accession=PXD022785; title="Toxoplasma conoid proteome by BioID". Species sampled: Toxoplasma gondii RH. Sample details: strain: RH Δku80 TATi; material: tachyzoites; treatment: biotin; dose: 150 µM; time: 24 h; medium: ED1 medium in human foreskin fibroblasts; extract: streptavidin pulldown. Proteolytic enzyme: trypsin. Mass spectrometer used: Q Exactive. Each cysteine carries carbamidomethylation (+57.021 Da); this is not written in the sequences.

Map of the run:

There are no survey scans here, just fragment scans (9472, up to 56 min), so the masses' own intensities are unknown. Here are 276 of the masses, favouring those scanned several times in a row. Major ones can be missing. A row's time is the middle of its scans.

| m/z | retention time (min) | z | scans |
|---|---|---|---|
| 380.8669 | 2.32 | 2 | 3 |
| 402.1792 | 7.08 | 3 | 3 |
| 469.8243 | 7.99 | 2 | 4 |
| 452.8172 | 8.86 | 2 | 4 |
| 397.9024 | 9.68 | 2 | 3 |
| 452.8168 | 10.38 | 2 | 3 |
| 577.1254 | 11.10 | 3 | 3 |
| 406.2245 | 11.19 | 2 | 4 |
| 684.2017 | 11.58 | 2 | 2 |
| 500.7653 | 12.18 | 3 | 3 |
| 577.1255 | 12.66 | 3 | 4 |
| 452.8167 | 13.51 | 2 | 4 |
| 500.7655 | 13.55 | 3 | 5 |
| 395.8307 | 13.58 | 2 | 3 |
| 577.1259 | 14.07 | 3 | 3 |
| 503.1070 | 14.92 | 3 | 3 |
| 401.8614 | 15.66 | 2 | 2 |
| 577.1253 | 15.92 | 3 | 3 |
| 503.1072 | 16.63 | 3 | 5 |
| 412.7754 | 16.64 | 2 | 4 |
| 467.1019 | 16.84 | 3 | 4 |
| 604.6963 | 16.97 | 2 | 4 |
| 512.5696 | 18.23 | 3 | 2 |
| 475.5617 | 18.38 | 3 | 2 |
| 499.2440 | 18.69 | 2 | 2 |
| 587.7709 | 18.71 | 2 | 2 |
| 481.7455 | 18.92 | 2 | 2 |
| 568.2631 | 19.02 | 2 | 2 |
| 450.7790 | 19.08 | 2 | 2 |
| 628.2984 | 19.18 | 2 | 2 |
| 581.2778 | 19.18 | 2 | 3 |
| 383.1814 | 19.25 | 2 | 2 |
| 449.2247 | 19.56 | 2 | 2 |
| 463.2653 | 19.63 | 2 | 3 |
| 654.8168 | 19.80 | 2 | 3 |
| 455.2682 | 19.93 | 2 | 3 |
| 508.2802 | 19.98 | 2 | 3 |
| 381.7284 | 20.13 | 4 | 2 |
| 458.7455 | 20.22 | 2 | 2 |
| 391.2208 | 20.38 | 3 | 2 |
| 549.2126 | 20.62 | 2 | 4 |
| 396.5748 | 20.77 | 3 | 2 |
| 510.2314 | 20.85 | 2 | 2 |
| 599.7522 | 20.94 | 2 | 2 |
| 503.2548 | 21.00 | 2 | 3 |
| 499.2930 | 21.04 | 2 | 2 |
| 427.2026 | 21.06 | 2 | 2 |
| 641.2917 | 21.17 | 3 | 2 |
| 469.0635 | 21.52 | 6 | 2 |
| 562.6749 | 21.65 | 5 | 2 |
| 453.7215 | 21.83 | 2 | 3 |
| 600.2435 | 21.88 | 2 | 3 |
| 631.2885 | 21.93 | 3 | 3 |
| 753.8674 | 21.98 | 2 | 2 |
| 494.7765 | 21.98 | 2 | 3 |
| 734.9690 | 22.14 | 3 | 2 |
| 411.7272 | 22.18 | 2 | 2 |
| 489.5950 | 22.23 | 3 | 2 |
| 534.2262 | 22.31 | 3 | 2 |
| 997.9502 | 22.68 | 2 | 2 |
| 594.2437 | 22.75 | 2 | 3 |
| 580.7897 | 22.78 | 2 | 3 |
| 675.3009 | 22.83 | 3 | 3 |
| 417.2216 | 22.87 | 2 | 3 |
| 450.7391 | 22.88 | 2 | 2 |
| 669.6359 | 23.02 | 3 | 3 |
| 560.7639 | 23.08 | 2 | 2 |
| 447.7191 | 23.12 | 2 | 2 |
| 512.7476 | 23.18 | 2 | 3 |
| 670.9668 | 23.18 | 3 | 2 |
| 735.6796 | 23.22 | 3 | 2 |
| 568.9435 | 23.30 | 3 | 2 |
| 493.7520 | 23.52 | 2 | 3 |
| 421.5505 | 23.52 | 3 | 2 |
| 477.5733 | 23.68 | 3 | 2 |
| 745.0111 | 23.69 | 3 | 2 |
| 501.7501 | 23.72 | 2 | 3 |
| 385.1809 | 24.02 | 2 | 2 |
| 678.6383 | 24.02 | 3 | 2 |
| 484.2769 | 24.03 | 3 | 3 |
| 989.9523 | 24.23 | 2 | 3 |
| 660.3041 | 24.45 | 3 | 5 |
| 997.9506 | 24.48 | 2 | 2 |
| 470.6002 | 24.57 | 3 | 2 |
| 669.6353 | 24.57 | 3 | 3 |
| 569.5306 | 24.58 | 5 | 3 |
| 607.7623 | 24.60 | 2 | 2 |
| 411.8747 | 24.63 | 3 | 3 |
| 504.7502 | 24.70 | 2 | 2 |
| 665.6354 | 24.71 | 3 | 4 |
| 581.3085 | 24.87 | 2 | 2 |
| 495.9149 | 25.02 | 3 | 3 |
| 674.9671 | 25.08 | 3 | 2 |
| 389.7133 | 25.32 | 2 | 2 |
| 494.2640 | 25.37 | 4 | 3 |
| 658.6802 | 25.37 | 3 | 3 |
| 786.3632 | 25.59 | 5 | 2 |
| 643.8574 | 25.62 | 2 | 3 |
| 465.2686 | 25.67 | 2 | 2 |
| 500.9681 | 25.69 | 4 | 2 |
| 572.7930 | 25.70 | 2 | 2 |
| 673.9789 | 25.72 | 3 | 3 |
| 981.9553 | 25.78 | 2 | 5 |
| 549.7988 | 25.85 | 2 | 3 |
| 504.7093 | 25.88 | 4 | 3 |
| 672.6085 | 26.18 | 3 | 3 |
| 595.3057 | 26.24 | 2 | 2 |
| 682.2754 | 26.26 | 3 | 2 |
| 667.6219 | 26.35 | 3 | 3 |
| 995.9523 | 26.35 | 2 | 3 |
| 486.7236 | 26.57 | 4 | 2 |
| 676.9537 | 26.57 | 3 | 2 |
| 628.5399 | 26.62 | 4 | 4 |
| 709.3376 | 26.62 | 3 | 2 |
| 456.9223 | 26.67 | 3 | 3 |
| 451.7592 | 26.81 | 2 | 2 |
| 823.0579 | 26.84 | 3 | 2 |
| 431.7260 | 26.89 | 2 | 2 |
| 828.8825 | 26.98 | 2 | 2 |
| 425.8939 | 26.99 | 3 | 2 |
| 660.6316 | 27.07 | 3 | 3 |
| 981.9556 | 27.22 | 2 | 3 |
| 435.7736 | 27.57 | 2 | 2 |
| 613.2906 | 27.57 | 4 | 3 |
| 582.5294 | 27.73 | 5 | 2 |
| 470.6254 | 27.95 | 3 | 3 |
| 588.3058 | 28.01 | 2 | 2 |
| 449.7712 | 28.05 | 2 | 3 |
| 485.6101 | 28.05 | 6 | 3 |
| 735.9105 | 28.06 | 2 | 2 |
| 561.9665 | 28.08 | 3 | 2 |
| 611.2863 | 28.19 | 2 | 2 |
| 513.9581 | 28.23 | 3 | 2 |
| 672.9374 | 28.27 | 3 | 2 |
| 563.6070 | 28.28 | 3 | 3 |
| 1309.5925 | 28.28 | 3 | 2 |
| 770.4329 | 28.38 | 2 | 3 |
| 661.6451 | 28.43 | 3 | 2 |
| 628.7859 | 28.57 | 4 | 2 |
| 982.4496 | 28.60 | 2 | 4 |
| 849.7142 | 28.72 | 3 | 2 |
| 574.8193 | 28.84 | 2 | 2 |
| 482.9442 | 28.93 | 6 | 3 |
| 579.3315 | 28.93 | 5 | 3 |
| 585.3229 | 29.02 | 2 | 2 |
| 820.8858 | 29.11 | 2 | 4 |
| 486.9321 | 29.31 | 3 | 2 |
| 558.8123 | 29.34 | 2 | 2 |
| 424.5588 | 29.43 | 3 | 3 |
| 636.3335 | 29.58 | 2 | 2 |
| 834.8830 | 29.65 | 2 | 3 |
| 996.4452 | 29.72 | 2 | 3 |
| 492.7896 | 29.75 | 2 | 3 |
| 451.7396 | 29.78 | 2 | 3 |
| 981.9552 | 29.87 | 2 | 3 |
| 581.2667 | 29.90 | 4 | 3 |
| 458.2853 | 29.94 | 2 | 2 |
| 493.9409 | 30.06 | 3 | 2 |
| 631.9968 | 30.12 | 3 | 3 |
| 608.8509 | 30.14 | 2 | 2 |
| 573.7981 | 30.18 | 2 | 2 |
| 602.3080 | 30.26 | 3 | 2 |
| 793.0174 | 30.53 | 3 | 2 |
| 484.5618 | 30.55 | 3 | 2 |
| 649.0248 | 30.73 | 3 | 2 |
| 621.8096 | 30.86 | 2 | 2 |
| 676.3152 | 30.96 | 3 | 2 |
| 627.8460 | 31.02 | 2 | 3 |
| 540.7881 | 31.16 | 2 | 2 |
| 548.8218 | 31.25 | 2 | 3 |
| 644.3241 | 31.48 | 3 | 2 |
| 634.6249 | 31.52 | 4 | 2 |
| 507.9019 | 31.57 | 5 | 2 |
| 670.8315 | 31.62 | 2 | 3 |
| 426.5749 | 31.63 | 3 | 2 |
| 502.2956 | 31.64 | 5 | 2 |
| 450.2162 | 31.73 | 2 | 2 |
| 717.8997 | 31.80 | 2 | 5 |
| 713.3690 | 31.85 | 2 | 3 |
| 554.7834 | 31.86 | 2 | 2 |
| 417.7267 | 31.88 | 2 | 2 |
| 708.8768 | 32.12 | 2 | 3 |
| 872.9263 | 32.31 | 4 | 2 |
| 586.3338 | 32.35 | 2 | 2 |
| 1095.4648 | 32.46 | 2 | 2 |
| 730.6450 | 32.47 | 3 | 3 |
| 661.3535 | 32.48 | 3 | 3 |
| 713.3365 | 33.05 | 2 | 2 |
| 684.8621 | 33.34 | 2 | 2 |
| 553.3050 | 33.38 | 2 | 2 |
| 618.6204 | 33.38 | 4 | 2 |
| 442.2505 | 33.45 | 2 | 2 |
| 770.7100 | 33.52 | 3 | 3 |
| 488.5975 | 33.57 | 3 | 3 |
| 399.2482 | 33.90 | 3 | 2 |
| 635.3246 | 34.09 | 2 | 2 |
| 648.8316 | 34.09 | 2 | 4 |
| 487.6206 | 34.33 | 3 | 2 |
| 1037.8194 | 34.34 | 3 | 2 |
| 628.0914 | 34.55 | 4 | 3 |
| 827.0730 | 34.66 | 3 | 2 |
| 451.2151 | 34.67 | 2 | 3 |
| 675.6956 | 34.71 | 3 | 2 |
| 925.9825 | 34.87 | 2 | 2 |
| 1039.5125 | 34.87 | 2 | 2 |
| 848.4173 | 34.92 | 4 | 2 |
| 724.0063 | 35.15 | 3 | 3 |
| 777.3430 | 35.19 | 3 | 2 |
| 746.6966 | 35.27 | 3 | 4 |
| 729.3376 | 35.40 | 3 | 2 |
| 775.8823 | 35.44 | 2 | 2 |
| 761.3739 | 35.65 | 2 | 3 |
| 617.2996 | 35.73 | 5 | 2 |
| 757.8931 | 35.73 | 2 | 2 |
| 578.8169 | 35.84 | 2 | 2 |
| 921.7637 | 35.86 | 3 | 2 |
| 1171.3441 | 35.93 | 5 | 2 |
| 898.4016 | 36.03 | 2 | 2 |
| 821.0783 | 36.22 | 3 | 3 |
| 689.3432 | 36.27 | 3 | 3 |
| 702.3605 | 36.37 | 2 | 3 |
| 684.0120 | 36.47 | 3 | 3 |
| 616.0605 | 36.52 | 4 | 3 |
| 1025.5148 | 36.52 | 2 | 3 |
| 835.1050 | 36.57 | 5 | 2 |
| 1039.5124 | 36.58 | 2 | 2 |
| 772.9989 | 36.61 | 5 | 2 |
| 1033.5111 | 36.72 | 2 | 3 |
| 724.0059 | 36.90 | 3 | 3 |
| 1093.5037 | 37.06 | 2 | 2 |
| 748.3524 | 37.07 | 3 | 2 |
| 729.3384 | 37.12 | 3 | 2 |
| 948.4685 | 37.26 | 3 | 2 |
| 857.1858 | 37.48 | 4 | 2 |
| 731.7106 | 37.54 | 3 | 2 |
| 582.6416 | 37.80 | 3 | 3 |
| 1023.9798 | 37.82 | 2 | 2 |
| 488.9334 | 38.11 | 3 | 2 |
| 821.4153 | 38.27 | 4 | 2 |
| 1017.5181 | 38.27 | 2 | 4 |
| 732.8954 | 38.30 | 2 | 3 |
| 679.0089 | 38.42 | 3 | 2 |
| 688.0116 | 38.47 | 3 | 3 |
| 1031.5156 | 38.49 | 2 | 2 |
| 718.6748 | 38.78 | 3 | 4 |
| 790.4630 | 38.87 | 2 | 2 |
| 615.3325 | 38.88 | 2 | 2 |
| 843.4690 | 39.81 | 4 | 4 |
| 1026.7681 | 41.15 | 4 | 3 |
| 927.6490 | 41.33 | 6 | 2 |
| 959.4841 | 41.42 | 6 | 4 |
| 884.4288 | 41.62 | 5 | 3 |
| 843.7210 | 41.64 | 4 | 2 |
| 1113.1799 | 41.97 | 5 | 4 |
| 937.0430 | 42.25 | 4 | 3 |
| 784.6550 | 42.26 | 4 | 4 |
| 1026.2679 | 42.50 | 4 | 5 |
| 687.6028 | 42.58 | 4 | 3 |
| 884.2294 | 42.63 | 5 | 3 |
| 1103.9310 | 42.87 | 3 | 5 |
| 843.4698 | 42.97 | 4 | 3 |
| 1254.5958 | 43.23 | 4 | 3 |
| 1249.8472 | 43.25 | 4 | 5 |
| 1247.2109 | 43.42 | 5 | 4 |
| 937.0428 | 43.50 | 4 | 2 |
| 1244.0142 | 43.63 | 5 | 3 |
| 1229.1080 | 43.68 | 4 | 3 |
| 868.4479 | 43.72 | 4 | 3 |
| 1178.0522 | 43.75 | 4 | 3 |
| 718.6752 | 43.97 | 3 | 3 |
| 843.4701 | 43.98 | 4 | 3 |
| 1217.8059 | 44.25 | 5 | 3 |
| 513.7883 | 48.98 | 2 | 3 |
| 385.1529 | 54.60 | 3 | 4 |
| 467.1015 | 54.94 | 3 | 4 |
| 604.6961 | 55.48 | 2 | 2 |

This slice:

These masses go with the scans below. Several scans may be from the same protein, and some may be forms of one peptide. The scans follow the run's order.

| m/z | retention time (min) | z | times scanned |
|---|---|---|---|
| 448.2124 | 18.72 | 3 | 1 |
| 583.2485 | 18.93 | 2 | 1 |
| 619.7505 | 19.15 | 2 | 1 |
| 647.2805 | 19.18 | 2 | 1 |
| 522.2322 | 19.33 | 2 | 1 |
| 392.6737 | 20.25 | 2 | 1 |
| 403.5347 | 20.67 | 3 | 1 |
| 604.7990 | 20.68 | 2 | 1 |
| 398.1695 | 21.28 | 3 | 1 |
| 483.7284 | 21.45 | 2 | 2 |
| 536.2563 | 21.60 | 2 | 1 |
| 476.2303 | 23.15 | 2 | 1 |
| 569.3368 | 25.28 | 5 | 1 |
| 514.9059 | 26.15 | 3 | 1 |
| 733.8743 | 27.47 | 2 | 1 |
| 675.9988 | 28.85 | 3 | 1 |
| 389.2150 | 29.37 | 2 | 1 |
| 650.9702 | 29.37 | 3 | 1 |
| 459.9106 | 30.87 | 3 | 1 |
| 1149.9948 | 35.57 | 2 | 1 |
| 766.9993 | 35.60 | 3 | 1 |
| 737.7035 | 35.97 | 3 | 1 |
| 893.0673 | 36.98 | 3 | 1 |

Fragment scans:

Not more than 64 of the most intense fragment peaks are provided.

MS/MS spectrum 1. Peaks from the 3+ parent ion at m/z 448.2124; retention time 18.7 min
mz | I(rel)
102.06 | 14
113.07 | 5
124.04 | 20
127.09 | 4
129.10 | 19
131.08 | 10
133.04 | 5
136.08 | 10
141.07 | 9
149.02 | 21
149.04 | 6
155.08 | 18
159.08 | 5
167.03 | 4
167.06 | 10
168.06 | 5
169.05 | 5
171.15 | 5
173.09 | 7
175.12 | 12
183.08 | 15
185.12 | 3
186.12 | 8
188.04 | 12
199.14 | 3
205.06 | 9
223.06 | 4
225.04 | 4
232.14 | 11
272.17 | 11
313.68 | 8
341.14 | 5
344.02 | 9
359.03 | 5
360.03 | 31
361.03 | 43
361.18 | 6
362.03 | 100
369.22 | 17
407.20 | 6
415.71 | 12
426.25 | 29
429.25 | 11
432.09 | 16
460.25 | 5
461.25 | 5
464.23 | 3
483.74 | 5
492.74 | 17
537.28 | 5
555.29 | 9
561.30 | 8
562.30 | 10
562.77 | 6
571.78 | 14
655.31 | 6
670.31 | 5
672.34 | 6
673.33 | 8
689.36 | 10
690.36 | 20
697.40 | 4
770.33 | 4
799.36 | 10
Peaks accounted for: 175.12: y1 | 272.17: y2 | 369.22: y3 | 185.12: y3++ | 426.25: y4 | 555.29: y5 | 670.31: y6 | 799.36: y7 | 464.23: y8++ | 492.74: y9++ | 571.78: y11++ | 537.28: y5-H2O | 483.74: y9-H2O++ | 562.77: y11-H2O++ | 183.08: b2-H2O | 341.14: b4-H2O | 655.31: b7-H2O | 770.33: b8-H2O | 102.06: a1 | 173.09: a2
Proposed peptide: EAGTGKEDEGPPR, high

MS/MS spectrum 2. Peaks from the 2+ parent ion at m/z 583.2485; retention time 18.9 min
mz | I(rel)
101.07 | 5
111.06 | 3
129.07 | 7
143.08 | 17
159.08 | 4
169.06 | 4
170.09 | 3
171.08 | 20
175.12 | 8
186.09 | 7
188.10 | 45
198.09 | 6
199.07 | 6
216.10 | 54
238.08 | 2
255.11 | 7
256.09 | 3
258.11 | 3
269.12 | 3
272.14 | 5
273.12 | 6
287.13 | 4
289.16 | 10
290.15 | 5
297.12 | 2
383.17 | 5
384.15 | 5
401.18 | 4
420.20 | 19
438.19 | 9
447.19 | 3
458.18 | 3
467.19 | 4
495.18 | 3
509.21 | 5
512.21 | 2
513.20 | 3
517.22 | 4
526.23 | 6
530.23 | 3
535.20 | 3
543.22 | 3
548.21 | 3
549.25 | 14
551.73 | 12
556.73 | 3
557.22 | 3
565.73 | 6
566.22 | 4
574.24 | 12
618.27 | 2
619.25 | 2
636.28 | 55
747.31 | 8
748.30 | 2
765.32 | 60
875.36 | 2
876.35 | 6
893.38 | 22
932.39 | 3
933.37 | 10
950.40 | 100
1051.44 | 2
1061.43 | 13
Peaks accounted for: 175.12: y1 | 289.16: y2 | 420.20: y3 | 549.25: y4 | 636.28: y5 | 765.32: y6 | 383.17: y6++ | 893.38: y7 | 447.19: y7++ | 950.40: y8 | 1051.44: y9 | 526.23: y9++ | 216.10: b2 | 273.12: b3 | 401.18: b4 | 272.14: y2-NH3 | 618.27: y5-H2O | 619.25: y5-NH3 | 747.31: y6-H2O | 748.30: y6-NH3 | 875.36: y7-H2O | 876.35: y7-NH3 | 438.19: y7-H2O++ | 932.39: y8-H2O | 933.37: y8-NH3 | 467.19: y8-NH3++ | 517.22: y9-H2O++ | 198.09: b2-H2O | 199.07: b2-NH3 | 255.11: b3-H2O | 256.09: b3-NH3 | 384.15: b4-NH3 | 512.21: b5-H2O | 513.20: b5-NH3 | 188.10: a2 | 574.24: precursor-H2O++ | 159.08: int TG | 186.09: int GQ | 258.11: int QE | 269.12: int TGQ-H2O | 287.13: int TGQ | 101.07: imm Q
Proposed peptide: NTGQESEMNR, high

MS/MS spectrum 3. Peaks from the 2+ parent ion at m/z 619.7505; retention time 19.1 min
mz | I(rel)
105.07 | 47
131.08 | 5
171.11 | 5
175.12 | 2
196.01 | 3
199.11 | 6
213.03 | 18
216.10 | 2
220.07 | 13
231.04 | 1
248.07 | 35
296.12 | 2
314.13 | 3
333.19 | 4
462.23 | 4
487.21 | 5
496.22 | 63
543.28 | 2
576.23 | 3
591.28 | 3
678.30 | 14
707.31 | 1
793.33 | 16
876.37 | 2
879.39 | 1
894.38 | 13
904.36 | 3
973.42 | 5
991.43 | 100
Peaks accounted for: 175.12: y1 | 333.19: y3 | 462.23: y4 | 591.28: y5 | 678.30: y6 | 793.33: y7 | 894.38: y8 | 991.43: y9 | 496.22: y9++ | 576.23: y10++ | 248.07: b2 | 876.37: y8-H2O | 973.42: y9-H2O | 487.21: y9-H2O++ | 220.07: a2 | 171.11: int PT-CO | 199.11: int PT | 296.12: int PTD-H2O | 314.13: int PTD
Proposed peptide: SCPTDSEESAR, high

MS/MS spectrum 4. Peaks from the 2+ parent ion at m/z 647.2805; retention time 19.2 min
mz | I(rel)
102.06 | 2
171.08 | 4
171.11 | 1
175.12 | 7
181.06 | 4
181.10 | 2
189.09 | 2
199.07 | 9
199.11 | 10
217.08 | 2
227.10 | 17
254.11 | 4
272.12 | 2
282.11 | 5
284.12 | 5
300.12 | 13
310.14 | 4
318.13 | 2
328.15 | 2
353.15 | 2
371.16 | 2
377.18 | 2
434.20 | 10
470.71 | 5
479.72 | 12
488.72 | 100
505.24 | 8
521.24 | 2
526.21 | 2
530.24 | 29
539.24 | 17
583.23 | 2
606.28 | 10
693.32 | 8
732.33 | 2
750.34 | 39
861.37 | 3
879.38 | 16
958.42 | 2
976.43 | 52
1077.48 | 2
Peaks accounted for: 175.12: y1 | 377.18: y3 | 434.20: y4 | 505.24: y5 | 606.28: y6 | 693.32: y7 | 750.34: y8 | 879.38: y9 | 976.43: y10 | 488.72: y10++ | 1077.48: y11 | 539.24: y11++ | 217.08: b2 | 318.13: b3 | 732.33: y8-H2O | 861.37: y9-H2O | 958.42: y10-H2O | 479.72: y10-H2O++ | 530.24: y11-H2O++ | 199.07: b2-H2O | 300.12: b3-H2O | 526.21: b5-H2O | 583.23: b6-H2O | 102.06: a1 | 189.09: a2 | 171.11: int TP-CO | 181.10: int TP-H2O | 199.11: int TP | 227.10: int PE | 284.12: int PEG | 310.14: int TPE-H2O | 328.15: int TPE | 371.16: int PEGS
Proposed peptide: ESTPEGSTAGSDR, high

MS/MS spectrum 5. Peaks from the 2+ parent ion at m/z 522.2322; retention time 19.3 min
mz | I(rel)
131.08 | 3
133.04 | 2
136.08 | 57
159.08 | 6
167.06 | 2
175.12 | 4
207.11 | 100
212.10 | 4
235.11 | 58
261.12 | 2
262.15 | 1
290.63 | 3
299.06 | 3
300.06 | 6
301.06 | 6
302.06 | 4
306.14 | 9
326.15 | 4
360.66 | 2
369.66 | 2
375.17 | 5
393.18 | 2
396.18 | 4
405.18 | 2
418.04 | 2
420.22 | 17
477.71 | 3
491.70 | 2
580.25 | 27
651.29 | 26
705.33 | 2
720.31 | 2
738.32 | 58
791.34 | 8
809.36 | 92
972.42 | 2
Peaks accounted for: 175.12: y1 | 262.15: y2 | 420.22: y4 | 580.25: y5 | 290.63: y5++ | 651.29: y6 | 326.15: y6++ | 738.32: y7 | 369.66: y7++ | 809.36: y8 | 405.18: y8++ | 972.42: y9 | 235.11: b2 | 306.14: b3 | 393.18: b4 | 720.31: y7-H2O | 360.66: y7-H2O++ | 791.34: y8-H2O | 396.18: y8-H2O++ | 477.71: y9-H2O++ | 375.17: b4-H2O | 207.11: a2 | 131.08: int AS-CO | 159.08: int AS | 133.04: imm C(cam) | 136.08: imm Y
Proposed peptide: AYASACGTSR, high

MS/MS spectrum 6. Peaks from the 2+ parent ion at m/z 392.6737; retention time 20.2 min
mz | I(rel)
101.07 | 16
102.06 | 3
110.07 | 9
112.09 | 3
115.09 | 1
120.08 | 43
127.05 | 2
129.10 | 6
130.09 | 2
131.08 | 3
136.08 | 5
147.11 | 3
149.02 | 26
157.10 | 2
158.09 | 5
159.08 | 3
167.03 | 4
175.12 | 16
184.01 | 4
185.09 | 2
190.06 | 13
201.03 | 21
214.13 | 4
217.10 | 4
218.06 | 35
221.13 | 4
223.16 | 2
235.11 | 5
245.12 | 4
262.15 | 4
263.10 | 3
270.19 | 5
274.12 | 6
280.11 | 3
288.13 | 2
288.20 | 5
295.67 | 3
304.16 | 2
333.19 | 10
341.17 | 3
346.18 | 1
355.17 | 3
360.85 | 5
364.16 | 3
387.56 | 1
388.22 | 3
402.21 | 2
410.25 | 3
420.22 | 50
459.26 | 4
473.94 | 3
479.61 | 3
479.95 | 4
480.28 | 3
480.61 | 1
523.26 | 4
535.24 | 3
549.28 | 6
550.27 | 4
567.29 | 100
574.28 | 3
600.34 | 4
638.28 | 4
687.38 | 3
Peaks accounted for: 175.12: y1 | 262.15: y2 | 333.19: y3 | 420.22: y4 | 567.29: y5 | 364.16: y6++ | 218.06: b2 | 158.09: y1-NH3 | 245.12: y2-NH3 | 402.21: y4-H2O | 549.28: y5-H2O | 190.06: a2 | 131.08: int SA-CO | 159.08: int SA | 217.10: int FS-H2O | 235.11: int FS | 112.09: imm R-NH3 | 120.08: imm F
Proposed peptide: GCFSASR, high

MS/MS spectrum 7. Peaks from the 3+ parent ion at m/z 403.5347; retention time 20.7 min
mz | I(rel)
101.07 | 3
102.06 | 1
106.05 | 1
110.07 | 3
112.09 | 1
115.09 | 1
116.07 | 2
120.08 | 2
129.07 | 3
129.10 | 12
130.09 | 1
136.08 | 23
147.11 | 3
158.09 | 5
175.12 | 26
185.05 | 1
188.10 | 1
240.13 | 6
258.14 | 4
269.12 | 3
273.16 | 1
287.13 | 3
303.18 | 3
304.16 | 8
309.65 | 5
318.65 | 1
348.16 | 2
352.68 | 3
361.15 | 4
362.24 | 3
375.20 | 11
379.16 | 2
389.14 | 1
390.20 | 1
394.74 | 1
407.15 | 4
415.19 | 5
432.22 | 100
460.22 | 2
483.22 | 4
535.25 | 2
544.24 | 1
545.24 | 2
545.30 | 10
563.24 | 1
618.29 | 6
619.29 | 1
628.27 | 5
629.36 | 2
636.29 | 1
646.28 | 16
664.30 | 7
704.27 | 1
Peaks accounted for: 175.12: y1 | 304.16: y2 | 375.20: y3 | 188.10: y3++ | 432.22: y4 | 545.30: y5 | 273.16: y5++ | 258.14: b2 | 664.30: b6 | 158.09: y1-NH3 | 287.13: y2-NH3 | 415.19: y4-NH3 | 240.13: b2-H2O | 483.22: b5-H2O | 646.28: b6-H2O | 102.06: a1 | 101.07: int GA-CO | 129.07: int GA | 112.09: imm R-NH3 | 136.08: imm Y
Proposed peptide: EKEGGYIGAER, high

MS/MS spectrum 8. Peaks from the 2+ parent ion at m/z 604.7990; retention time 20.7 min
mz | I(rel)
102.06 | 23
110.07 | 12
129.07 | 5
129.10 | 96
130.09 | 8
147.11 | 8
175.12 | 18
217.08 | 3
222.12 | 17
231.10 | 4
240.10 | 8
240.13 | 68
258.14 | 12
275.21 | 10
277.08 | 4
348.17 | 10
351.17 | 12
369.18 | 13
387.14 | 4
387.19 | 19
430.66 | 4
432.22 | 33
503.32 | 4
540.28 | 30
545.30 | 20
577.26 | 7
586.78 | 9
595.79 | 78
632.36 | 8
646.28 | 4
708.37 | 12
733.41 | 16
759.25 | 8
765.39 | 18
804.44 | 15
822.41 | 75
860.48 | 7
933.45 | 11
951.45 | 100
The same neutral mass as scan 7, in a different charge state and at about the same time. Shared peaks include that scan's b2, y1, y4 and y5.
Peaks accounted for: 175.12: y1 | 432.22: y4 | 545.30: y5 | 708.37: y6 | 765.39: y7 | 822.41: y8 | 951.45: y9 | 540.28: y10++ | 258.14: b2 | 387.19: b3 | 240.13: b2-H2O | 369.18: b3-H2O | 646.28: b6-H2O | 102.06: a1 | 595.79: precursor-H2O++ | 129.07: int GA
Proposed peptide: EKEGGYIGAER, high

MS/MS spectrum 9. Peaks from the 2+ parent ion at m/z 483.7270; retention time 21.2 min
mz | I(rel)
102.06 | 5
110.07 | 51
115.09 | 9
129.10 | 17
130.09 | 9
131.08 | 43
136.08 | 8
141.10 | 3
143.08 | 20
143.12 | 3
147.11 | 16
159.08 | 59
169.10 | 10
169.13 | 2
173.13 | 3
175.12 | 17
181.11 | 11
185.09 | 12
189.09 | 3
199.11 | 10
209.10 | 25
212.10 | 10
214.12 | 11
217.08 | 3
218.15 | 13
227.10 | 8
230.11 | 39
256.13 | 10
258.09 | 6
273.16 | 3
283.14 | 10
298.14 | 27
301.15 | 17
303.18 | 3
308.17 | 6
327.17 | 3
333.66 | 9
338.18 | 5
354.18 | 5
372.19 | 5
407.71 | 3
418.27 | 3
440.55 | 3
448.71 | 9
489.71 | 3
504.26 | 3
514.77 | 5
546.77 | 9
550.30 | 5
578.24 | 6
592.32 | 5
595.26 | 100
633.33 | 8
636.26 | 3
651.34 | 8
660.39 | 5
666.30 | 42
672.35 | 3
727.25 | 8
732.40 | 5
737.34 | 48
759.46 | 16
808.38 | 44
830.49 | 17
Peaks accounted for: 175.12: y1 | 338.18: y2 | 595.26: y4 | 298.14: y4++ | 666.30: y5 | 333.66: y5++ | 737.34: y6 | 808.38: y7 | 159.08: b2 | 230.11: b3 | 301.15: b4 | 372.19: b5 | 578.24: y4-NH3 | 212.10: b3-H2O | 283.14: b4-H2O | 354.18: b5-H2O | 131.08: a2 | 273.16: a4 | 115.09: int AA-CO | 141.10: int AP-CO | 143.08: int AA | 169.10: int AP | 214.12: int AAA | 258.09: int PC | 136.08: imm Y
Proposed peptide: SAAAAPCYR, high
Likely interfering peptide: HAVLETVAK, 2+, precursor 484.28. Ions: 147.11: y1 | 209.10: b2 | 218.15: y2 | 308.17: b3 | 418.27: y4 | 550.30: b5 | 651.34: b6 | 660.39: y6 | 759.46: y7 | 830.49: y8

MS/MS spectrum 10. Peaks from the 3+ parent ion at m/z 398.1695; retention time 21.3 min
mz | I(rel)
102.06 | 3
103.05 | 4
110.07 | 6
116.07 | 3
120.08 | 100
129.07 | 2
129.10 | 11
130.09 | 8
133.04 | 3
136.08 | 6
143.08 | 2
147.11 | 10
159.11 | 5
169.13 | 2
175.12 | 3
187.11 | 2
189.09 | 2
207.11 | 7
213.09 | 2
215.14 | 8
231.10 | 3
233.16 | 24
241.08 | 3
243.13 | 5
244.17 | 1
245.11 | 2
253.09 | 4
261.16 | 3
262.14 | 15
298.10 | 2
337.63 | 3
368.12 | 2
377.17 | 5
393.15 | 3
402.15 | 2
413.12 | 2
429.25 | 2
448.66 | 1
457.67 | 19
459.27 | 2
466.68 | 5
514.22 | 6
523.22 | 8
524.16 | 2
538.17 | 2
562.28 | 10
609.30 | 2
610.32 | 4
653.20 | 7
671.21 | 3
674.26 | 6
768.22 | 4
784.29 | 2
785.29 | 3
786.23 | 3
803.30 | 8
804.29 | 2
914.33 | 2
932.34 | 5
Peaks accounted for: 147.11: y1 | 262.14: y2 | 377.17: y3 | 189.09: y3++ | 514.22: y4 | 674.26: y5 | 337.63: y5++ | 803.30: y6 | 402.15: y6++ | 932.34: y7 | 466.68: y7++ | 523.22: y8++ | 261.16: b2 | 129.10: y1-H2O | 130.09: y1-NH3 | 245.11: y2-NH3 | 785.29: y6-H2O | 393.15: y6-H2O++ | 914.33: y7-H2O | 457.67: y7-H2O++ | 233.16: a2 | 215.14: int LE-CO | 243.13: int LE | 253.09: int HD | 298.10: int CH | 368.12: int HDD | 413.12: int CHD | 102.06: imm E | 110.07: imm H | 120.08: imm F | 133.04: imm C(cam)
Proposed peptide: FLEECHDDK, high

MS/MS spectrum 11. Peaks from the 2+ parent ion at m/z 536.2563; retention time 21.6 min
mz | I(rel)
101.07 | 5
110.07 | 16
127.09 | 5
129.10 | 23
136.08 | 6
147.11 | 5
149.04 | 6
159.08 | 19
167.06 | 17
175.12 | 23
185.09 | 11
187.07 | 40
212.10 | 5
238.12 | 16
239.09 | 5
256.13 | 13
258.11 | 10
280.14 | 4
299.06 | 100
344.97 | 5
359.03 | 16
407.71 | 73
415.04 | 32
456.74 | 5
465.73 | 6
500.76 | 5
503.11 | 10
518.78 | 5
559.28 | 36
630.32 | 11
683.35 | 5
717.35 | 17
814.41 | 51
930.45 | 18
Peaks accounted for: 175.12: y1 | 559.28: y5 | 280.14: y5++ | 630.32: y6 | 717.35: y7 | 814.41: y8 | 407.71: y8++ | 187.07: b2 | 258.11: b3 | 159.08: a2 | 185.09: int PS | 238.12: int APS-H2O | 256.13: int APS
Proposed peptide: DAAPSAPSAER, high

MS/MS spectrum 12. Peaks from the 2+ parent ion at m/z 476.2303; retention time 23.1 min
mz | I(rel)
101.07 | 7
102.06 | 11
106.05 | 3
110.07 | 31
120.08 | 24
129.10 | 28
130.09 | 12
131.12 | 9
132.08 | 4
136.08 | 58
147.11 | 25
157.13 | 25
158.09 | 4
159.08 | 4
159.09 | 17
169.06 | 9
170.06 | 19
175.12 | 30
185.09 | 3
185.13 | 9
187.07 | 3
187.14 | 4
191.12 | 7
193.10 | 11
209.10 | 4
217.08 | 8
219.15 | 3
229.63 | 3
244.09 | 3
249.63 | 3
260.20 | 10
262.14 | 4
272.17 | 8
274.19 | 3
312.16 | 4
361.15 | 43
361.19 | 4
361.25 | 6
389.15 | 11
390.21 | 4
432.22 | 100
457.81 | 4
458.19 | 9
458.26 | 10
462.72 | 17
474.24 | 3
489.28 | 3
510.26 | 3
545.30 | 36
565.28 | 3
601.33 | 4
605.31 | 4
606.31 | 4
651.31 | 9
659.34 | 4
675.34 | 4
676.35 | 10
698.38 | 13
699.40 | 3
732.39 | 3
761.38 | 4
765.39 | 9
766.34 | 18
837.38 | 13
Against scan 7, this peptide measures about 257.14 Da lighter. Shared peaks include scan 7's y1, y4 and y5.
Peaks accounted for: 175.12: y1 | 432.22: y4 | 545.30: y5 | 765.39: y7 | 187.07: b2 | 244.09: b3 | 158.09: y1-NH3 | 169.06: b2-H2O | 389.15: b4-H2O | 102.06: a1 | 159.08: a2 | 136.08: imm Y
Proposed peptide: EGGYIGAER, high

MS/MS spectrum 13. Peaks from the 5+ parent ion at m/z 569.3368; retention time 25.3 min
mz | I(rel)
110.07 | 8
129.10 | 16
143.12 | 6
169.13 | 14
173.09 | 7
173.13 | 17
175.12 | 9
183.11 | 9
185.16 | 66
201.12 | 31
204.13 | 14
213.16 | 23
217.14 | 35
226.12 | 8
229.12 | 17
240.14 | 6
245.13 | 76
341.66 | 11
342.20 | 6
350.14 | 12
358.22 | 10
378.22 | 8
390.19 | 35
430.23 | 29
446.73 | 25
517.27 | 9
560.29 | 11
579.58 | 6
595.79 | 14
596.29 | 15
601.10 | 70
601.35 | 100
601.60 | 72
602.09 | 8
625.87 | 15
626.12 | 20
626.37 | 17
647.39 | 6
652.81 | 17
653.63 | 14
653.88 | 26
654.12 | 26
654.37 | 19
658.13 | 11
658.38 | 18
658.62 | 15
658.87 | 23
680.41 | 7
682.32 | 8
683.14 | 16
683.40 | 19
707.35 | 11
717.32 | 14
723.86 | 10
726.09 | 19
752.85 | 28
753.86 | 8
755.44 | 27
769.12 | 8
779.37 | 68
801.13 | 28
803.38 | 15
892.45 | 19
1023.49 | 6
Peaks accounted for: none made
Proposed peptide: unidentified
Several fragments fit a peptide of similar m/z: IMLPHDPEGK, 2+, precursor 568.79. Ions: 204.13: y2 | 245.13: b2 | 358.22: b3 | 430.23: y4 | 682.32: y6 | 707.35: b6 | 779.37: y7 | 892.45: y8

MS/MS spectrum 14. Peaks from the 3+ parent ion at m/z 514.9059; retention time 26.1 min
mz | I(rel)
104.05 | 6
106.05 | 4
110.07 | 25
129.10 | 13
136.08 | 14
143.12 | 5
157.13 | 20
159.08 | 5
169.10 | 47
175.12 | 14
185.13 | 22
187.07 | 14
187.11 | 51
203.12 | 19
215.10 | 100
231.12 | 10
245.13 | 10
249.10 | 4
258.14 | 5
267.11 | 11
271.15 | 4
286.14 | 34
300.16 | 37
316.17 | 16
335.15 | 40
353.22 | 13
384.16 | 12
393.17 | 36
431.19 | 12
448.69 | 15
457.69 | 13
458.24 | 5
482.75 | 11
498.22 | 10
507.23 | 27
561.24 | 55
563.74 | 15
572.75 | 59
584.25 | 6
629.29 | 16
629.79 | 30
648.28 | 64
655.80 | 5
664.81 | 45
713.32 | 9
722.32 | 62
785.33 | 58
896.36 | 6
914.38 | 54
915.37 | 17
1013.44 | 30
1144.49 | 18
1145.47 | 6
Peaks accounted for: 175.12: y1 | 335.15: y2 | 561.24: y4 | 648.28: y5 | 785.33: y6 | 393.17: y6++ | 914.38: y7 | 457.69: y7++ | 1013.44: y8 | 507.23: y8++ | 1144.49: y9 | 572.75: y9++ | 629.29: y10++ | 664.81: y11++ | 722.32: y12++ | 215.10: b2 | 286.14: b3 | 384.16: y6-H2O++ | 896.36: y7-H2O | 448.69: y7-H2O++ | 498.22: y8-H2O++ | 563.74: y9-H2O++ | 655.80: y11-H2O++ | 713.32: y12-H2O++ | 187.11: a2 | 258.14: a3 | 157.13: int AL-CO | 159.08: int DA-CO | 185.13: int AL | 187.07: int DA | 203.12: int MV-CO | 231.12: int MV | 245.13: int LM | 249.10: int EH-H2O | 267.11: int EH | 300.16: int DAL | 316.17: int ALM | 431.19: int DALM | 104.05: imm M | 110.07: imm H
Proposed peptide: VDALMVEHSPECR, high

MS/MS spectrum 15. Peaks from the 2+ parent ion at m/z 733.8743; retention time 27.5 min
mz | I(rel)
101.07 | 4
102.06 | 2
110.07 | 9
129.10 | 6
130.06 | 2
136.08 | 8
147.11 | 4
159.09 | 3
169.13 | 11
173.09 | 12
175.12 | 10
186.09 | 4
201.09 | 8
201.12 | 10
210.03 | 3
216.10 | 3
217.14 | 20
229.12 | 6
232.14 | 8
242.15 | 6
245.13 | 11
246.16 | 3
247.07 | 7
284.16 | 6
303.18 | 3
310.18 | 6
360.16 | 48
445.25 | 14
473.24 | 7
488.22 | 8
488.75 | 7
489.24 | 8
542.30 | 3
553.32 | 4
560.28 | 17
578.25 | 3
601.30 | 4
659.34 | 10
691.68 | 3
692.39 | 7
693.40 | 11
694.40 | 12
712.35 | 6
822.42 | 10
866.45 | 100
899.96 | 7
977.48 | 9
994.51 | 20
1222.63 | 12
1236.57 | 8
Peaks accounted for: 175.12: y1 | 303.18: y2 | 553.32: y4 | 866.45: y7 | 994.51: y8 | 245.13: b2 | 360.16: b3 | 473.24: b4 | 601.30: b5 | 977.48: y8-NH3 | 488.75: y8-H2O++ | 489.24: y8-NH3++ | 217.14: a2 | 445.25: a4 | 201.12: int DI-CO | 229.12: int DI | 242.15: int IQ | 247.07: int MD | 488.22: int MDIQ | 101.07: imm Q | 102.06: imm E | 110.07: imm H
Proposed peptide: IMDIQPSELHQR, high

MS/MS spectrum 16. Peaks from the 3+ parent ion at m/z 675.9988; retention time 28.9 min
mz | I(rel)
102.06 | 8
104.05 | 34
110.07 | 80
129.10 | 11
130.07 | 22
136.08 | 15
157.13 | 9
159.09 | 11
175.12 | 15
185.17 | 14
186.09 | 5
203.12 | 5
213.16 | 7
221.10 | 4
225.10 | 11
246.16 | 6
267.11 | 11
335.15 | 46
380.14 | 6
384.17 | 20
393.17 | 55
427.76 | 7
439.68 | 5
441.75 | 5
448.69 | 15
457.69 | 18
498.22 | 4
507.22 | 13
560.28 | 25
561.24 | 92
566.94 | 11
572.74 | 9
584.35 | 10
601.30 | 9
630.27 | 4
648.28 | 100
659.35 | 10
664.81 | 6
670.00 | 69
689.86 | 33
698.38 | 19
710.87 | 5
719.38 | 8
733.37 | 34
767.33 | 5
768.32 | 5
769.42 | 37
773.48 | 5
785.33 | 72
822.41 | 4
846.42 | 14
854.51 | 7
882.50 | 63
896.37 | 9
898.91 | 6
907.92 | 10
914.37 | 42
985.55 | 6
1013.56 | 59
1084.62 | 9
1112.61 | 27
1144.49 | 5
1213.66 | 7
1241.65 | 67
Relative to scan 14, the neutral mass is about 483.28 Da heavier. Recurring here: that scan's y5, y6, y6++, y7, y7++, y9, y9++ and y11++. Shifted by that mass: that scan's b2 to 698.38 (b6 here), b3 to 769.42 (b7 here).
Peaks accounted for: 175.12: y1 | 335.15: y2 | 561.24: y4 | 648.28: y5 | 785.33: y6 | 393.17: y6++ | 914.37: y7 | 457.69: y7++ | 1144.49: y9 | 572.74: y9++ | 664.81: y11++ | 566.94: y14+++ | 213.16: b2 | 698.38: b6 | 769.42: b7 | 882.50: b8 | 441.75: b8++ | 1112.61: b10 | 1241.65: b11 | 689.86: b12++ | 733.37: b13++ | 846.42: b15++ | 630.27: y5-H2O | 767.33: y6-H2O | 384.17: y6-H2O++ | 896.37: y7-H2O | 448.69: y7-H2O++ | 498.22: y8-H2O++ | 898.91: y15-NH3++ | 185.17: a2 | 854.51: a8 | 1084.62: a10 | 1213.66: a11 | 670.00: precursor-H2O+++ | 225.10: int HS | 267.11: int EH | 102.06: imm E | 104.05: imm M | 110.07: imm H
Proposed peptide: LVDRVDALMVEHSPECR, high

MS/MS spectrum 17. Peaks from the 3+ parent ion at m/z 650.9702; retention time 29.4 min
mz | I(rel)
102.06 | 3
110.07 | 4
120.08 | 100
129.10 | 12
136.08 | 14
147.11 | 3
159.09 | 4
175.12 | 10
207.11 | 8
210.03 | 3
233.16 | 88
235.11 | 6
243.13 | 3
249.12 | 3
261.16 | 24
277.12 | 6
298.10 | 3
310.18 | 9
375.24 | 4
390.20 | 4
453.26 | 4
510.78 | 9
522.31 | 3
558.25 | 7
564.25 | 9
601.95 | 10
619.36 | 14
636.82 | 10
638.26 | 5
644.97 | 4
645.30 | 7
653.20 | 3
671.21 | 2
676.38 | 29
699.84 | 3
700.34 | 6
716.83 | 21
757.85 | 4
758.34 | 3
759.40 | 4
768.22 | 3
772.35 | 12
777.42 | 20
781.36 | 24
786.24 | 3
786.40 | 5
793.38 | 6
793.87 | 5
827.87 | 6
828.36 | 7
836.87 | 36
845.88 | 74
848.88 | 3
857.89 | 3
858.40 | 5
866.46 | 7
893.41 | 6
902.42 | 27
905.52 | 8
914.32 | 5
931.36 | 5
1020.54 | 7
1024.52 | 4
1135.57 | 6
Against scan 10, this peptide measures about 758.40 Da heavier. Recurring here: scan 10's b2. Moved by the same mass, divided by the ion's charge: scan 10's y1 to 905.52 (y8 here), y2 to 1020.54 (y9 here), y3 to 1135.57 (y10 here), y5++ to 716.83 (y12++ here), y6++ to 781.36 (y13++ here).
Peaks accounted for: 175.12: y1 | 375.24: y3 | 522.31: y4 | 619.36: y5 | 310.18: y5++ | 676.38: y6 | 777.42: y7 | 905.52: y8 | 453.26: y8++ | 1020.54: y9 | 510.78: y9++ | 1135.57: y10 | 636.82: y11++ | 716.83: y12++ | 781.36: y13++ | 845.88: y14++ | 564.25: y14+++ | 902.42: y15++ | 601.95: y15+++ | 261.16: b2 | 390.20: b3 | 931.36: b7 | 638.26: b10++ | 772.35: y13-H2O++ | 836.87: y14-H2O++ | 893.41: y15-H2O++ | 233.16: a2 | 644.97: precursor-H2O+++ | 645.30: precursor-NH3+++ | 207.11: int FS-CO | 235.11: int FS | 243.13: int LE | 298.10: int CH | 102.06: imm E | 110.07: imm H | 120.08: imm F
Proposed peptide: FLEECHDDKTGPFSLR, high

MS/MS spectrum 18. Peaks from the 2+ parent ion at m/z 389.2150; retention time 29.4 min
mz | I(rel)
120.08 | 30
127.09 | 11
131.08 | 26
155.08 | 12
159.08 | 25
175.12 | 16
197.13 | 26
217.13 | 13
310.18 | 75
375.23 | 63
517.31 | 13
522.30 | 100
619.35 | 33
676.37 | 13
Relative to scan 17, this peptide measures about 1173.47 Da lighter. Recurring here: scan 17's y1, y3, y4, y5, y5++ and y6.
Peaks accounted for: 175.12: y1 | 375.23: y3 | 522.30: y4 | 619.35: y5 | 310.18: y5++ | 676.37: y6 | 159.08: b2 | 131.08: a2 | 127.09: int GP-CO | 155.08: int GP | 120.08: imm F
Proposed peptide: TGPFSLR, high

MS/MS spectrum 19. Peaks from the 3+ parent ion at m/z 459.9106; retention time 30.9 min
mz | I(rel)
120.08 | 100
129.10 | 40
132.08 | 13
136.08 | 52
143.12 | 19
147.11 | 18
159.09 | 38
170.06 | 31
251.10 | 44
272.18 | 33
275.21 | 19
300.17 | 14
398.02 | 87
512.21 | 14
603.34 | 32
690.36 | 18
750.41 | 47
Peaks accounted for: 147.11: y1 | 275.21: y2 | 603.34: y5 | 750.41: y6 | 300.17: b2 | 129.10: y1-H2O | 512.21: b4-NH3 | 272.18: a2 | 120.08: imm F | 159.09: imm W
Proposed peptide: WINDVFVNDKK, fairly high

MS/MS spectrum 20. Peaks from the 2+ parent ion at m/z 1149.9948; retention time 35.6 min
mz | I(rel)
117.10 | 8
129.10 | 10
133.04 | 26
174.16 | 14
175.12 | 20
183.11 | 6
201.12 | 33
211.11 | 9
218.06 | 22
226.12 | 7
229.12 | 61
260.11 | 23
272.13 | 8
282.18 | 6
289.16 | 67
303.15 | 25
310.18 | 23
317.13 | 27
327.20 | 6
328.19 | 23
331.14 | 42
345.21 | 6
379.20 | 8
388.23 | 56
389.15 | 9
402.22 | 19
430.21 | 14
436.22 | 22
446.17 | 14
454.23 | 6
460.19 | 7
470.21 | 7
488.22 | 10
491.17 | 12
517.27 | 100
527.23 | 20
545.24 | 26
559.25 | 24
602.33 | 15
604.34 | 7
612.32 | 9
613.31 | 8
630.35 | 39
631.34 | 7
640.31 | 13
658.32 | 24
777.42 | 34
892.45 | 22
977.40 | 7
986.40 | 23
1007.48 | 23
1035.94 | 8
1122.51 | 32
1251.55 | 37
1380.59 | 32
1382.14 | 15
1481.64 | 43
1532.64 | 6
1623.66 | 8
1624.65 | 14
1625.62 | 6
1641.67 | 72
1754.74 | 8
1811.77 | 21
Peaks accounted for: 175.12: y1 | 289.16: y2 | 388.23: y3 | 517.27: y4 | 777.42: y6 | 892.45: y7 | 1007.48: y8 | 1122.51: y9 | 1251.55: y10 | 1380.59: y11 | 1481.64: y12 | 1641.67: y13 | 1754.74: y14 | 1811.77: y15 | 986.40: y16++ | 1035.94: y17++ | 229.12: b2 | 328.19: b3 | 488.22: b4 | 545.24: b5 | 658.32: b6 | 272.13: y2-NH3 | 1623.66: y13-H2O | 1624.65: y13-NH3 | 977.40: y16-H2O++ | 211.11: b2-H2O | 310.18: b3-H2O | 470.21: b4-H2O | 527.23: b5-H2O | 640.31: b6-H2O | 201.12: a2 | 218.06: int CG | 260.11: int VC | 317.13: int VCG | 331.14: int CGI | 430.21: int VCGI | 491.17: int CGIC | 133.04: imm C(cam)
Proposed peptide: EVVCGICTEEDDDFIEVNR, high

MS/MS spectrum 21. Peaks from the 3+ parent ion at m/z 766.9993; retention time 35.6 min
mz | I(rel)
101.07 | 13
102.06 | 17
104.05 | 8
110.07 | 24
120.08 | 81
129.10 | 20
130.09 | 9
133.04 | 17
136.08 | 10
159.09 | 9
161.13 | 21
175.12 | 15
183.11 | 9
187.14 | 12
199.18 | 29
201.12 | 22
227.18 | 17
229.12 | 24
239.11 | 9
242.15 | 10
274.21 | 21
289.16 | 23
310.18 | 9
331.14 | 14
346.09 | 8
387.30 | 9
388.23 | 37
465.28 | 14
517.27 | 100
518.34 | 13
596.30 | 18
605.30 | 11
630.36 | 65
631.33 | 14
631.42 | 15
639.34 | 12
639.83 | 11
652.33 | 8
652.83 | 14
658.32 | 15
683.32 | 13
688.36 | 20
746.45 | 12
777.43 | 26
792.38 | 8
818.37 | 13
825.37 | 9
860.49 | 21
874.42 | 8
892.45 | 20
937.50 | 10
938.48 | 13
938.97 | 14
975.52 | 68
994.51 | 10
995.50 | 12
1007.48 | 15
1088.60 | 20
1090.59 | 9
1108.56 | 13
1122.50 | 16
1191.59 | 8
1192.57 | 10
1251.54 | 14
Same neutral mass as scan 20, in a different charge state and at about the same time. Recurring here: that scan's y2, y3, y4, y6, y7, y8, y9 and y10.
Peaks accounted for: 175.12: y1 | 289.16: y2 | 388.23: y3 | 517.27: y4 | 630.36: y5 | 777.43: y6 | 892.45: y7 | 1007.48: y8 | 1122.50: y9 | 1251.54: y10 | 229.12: b2 | 658.32: b6 | 310.18: b3-H2O | 102.06: a1 | 201.12: a2 | 331.14: int CGI | 346.09: int DDD | 120.08: imm F | 133.04: imm C(cam)
Proposed peptide: EVVCGICTEEDDDFIEVNR, high

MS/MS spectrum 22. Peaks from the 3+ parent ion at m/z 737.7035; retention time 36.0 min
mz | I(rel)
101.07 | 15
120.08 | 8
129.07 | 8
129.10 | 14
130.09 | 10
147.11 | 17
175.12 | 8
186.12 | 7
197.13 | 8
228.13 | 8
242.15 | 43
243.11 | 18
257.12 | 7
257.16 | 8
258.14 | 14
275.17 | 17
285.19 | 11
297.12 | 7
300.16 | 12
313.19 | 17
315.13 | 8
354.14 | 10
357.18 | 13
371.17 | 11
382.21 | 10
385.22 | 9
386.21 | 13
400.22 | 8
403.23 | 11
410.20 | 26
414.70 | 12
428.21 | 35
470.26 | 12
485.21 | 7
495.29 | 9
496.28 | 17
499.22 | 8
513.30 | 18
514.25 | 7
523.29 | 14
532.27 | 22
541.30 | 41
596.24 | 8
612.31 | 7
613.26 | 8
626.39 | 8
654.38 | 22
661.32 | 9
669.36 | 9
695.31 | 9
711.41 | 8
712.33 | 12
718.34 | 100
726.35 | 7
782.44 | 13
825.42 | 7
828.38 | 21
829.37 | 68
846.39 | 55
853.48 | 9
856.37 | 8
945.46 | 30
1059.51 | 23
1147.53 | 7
Peaks accounted for: 147.11: y1 | 275.17: y2 | 403.23: y3 | 532.27: y4 | 661.32: y5 | 718.34: y6 | 846.39: y7 | 945.46: y8 | 1059.51: y9 | 129.07: b2 | 242.15: b3 | 313.19: b4 | 428.21: b5 | 541.30: b6 | 654.38: b7 | 711.41: b8 | 782.44: b9 | 853.48: b10 | 129.10: y1-H2O | 130.09: y1-NH3 | 257.16: y2-H2O | 258.14: y2-NH3 | 386.21: y3-NH3 | 828.38: y7-H2O | 829.37: y7-NH3 | 414.70: y7-H2O++ | 410.20: b5-H2O | 523.29: b6-H2O | 101.07: a2 | 285.19: a4 | 400.22: a5 | 513.30: a6 | 626.39: a7 | 228.13: int VQ | 243.11: int NQ | 257.12: int QQ | 297.12: int QGE-H2O | 300.16: int LAD | 315.13: int QGE | 357.18: int GLAD | 371.17: int AGNQ
Proposed peptide: AGLADILGAAGNQNVQGEEQQK, high

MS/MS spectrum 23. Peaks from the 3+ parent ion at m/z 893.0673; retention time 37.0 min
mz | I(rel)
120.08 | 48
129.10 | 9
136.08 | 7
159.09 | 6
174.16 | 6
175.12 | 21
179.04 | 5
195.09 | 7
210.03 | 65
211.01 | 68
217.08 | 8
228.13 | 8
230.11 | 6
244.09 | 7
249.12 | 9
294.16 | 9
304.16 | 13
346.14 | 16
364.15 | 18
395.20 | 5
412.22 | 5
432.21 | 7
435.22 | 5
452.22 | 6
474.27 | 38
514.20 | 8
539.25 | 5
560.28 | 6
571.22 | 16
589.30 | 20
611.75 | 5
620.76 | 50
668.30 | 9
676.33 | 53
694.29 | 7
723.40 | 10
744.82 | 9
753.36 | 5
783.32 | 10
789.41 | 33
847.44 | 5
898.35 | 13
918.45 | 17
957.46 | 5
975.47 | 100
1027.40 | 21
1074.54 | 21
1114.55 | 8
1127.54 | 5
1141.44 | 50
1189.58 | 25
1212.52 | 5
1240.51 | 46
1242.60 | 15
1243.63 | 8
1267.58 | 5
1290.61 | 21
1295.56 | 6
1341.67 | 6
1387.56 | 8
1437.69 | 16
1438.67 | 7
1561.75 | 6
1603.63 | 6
Peaks accounted for: 175.12: y1 | 304.16: y2 | 474.27: y4 | 589.30: y5 | 676.33: y6 | 789.41: y7 | 918.45: y8 | 975.47: y9 | 1074.54: y10 | 1189.58: y11 | 1290.61: y12 | 1437.69: y13 | 195.09: b2 | 294.16: b3 | 395.20: b4 | 452.22: b5 | 539.25: b6 | 668.30: b7 | 783.32: b8 | 898.35: b9 | 1027.40: b10 | 514.20: b10++ | 1141.44: b11 | 571.22: b11++ | 1240.51: b12 | 620.76: b12++ | 1387.56: b13 | 694.29: b13++ | 744.82: b14++ | 1603.63: b15 | 957.46: y9-H2O | 611.75: b12-H2O++ | 217.08: int SE | 244.09: int EN | 249.12: int FT | 346.14: int FTD-H2O | 364.15: int FTD | 120.08: imm F
Proposed peptide: HGVTGSEDDENVFTDVGELSDGLER, high

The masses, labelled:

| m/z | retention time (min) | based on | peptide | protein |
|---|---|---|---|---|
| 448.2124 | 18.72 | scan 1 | EAGTGKEDEGPPR | RecQ-mediated genome instability protein 1 (B9QPW3) |
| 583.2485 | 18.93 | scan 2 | NTGQESEMNR | fructose-bisphosphatase (A0A0F7VES8) |
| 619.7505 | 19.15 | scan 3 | SCPTDSEESAR | Biotin-acetyl-CoA-carboxylase ligase (V4ZNA0) |
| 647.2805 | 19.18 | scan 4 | ESTPEGSTAGSDR | Biotin-acetyl-CoA-carboxylase ligase (V4ZNA0) |
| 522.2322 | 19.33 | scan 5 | AYASACGTSR | Biotin-acetyl-CoA-carboxylase ligase (V4ZNA0) |
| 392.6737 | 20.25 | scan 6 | GCFSASR | Biotin-acetyl-CoA-carboxylase ligase (V4ZNA0) |
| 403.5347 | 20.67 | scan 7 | EKEGGYIGAER | Biotin-acetyl-CoA-carboxylase ligase (V4ZNA0) |
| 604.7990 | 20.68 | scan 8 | EKEGGYIGAER | Biotin-acetyl-CoA-carboxylase ligase (V4ZNA0) |
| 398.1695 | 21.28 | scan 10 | FLEECHDDK | fructose-bisphosphatase (A0A0F7VES8) |
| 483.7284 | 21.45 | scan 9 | SAAAAPCYR | RecQ-mediated genome instability protein 1 (B9QPW3) |
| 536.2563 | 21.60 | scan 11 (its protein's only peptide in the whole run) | DAAPSAPSAER | mRNA decapping enzyme, putative (A0A0F7UP55) (rests on one peptide) |
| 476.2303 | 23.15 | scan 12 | EGGYIGAER | Biotin-acetyl-CoA-carboxylase ligase (V4ZNA0) |
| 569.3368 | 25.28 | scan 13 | unknown | - |
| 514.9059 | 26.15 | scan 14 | VDALMVEHSPECR | fructose-bisphosphatase (A0A0F7VES8) |
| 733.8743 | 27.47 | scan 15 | IMDIQPSELHQR | fructose-bisphosphatase (A0A0F7VES8) |
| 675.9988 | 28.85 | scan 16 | LVDRVDALMVEHSPECR | fructose-bisphosphatase (A0A0F7VES8) |
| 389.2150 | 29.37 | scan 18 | TGPFSLR | fructose-bisphosphatase (A0A0F7VES8) |
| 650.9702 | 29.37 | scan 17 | FLEECHDDKTGPFSLR | fructose-bisphosphatase (A0A0F7VES8) |
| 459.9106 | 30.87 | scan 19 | WINDVFVNDKK | Biotin-acetyl-CoA-carboxylase ligase (V4ZNA0) |
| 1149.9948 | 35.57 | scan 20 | EVVCGICTEEDDDFIEVNR | fructose-bisphosphatase (A0A0F7VES8) |
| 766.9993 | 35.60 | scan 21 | EVVCGICTEEDDDFIEVNR | fructose-bisphosphatase (A0A0F7VES8) |
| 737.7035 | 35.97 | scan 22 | AGLADILGAAGNQNVQGEEQQK | fructose-bisphosphatase (A0A0F7VES8) |
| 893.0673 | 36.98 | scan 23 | HGVTGSEDDENVFTDVGELSDGLER | Biotin-acetyl-CoA-carboxylase ligase (V4ZNA0) |

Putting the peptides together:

- Scans 1 and 9: 2 peptides of RecQ-mediated genome instability protein 1 (BN1205_087270, B9QPW3). These scans cover residues 113-121 and 218-230 of its 596 residues.
- Scans 2, 10, 14, 15, 16, 17, 18, 20, 21 and 22: 9 peptides of fructose-bisphosphatase (BN1205_004290, A0A0F7VES8). These scans cover residues 55-64, 83-104, 121-139, 258-273, 332-343 and 353-369 of its 381 residues.
- Scans 3, 4, 5, 6, 7, 8, 12, 19 and 23: 8 peptides of Biotin-acetyl-CoA-carboxylase ligase (TGVEG_289760, V4ZNA0). These scans cover residues 411-417, 530-540, 692-702, 790-835 and 843-855 of its 902 residues.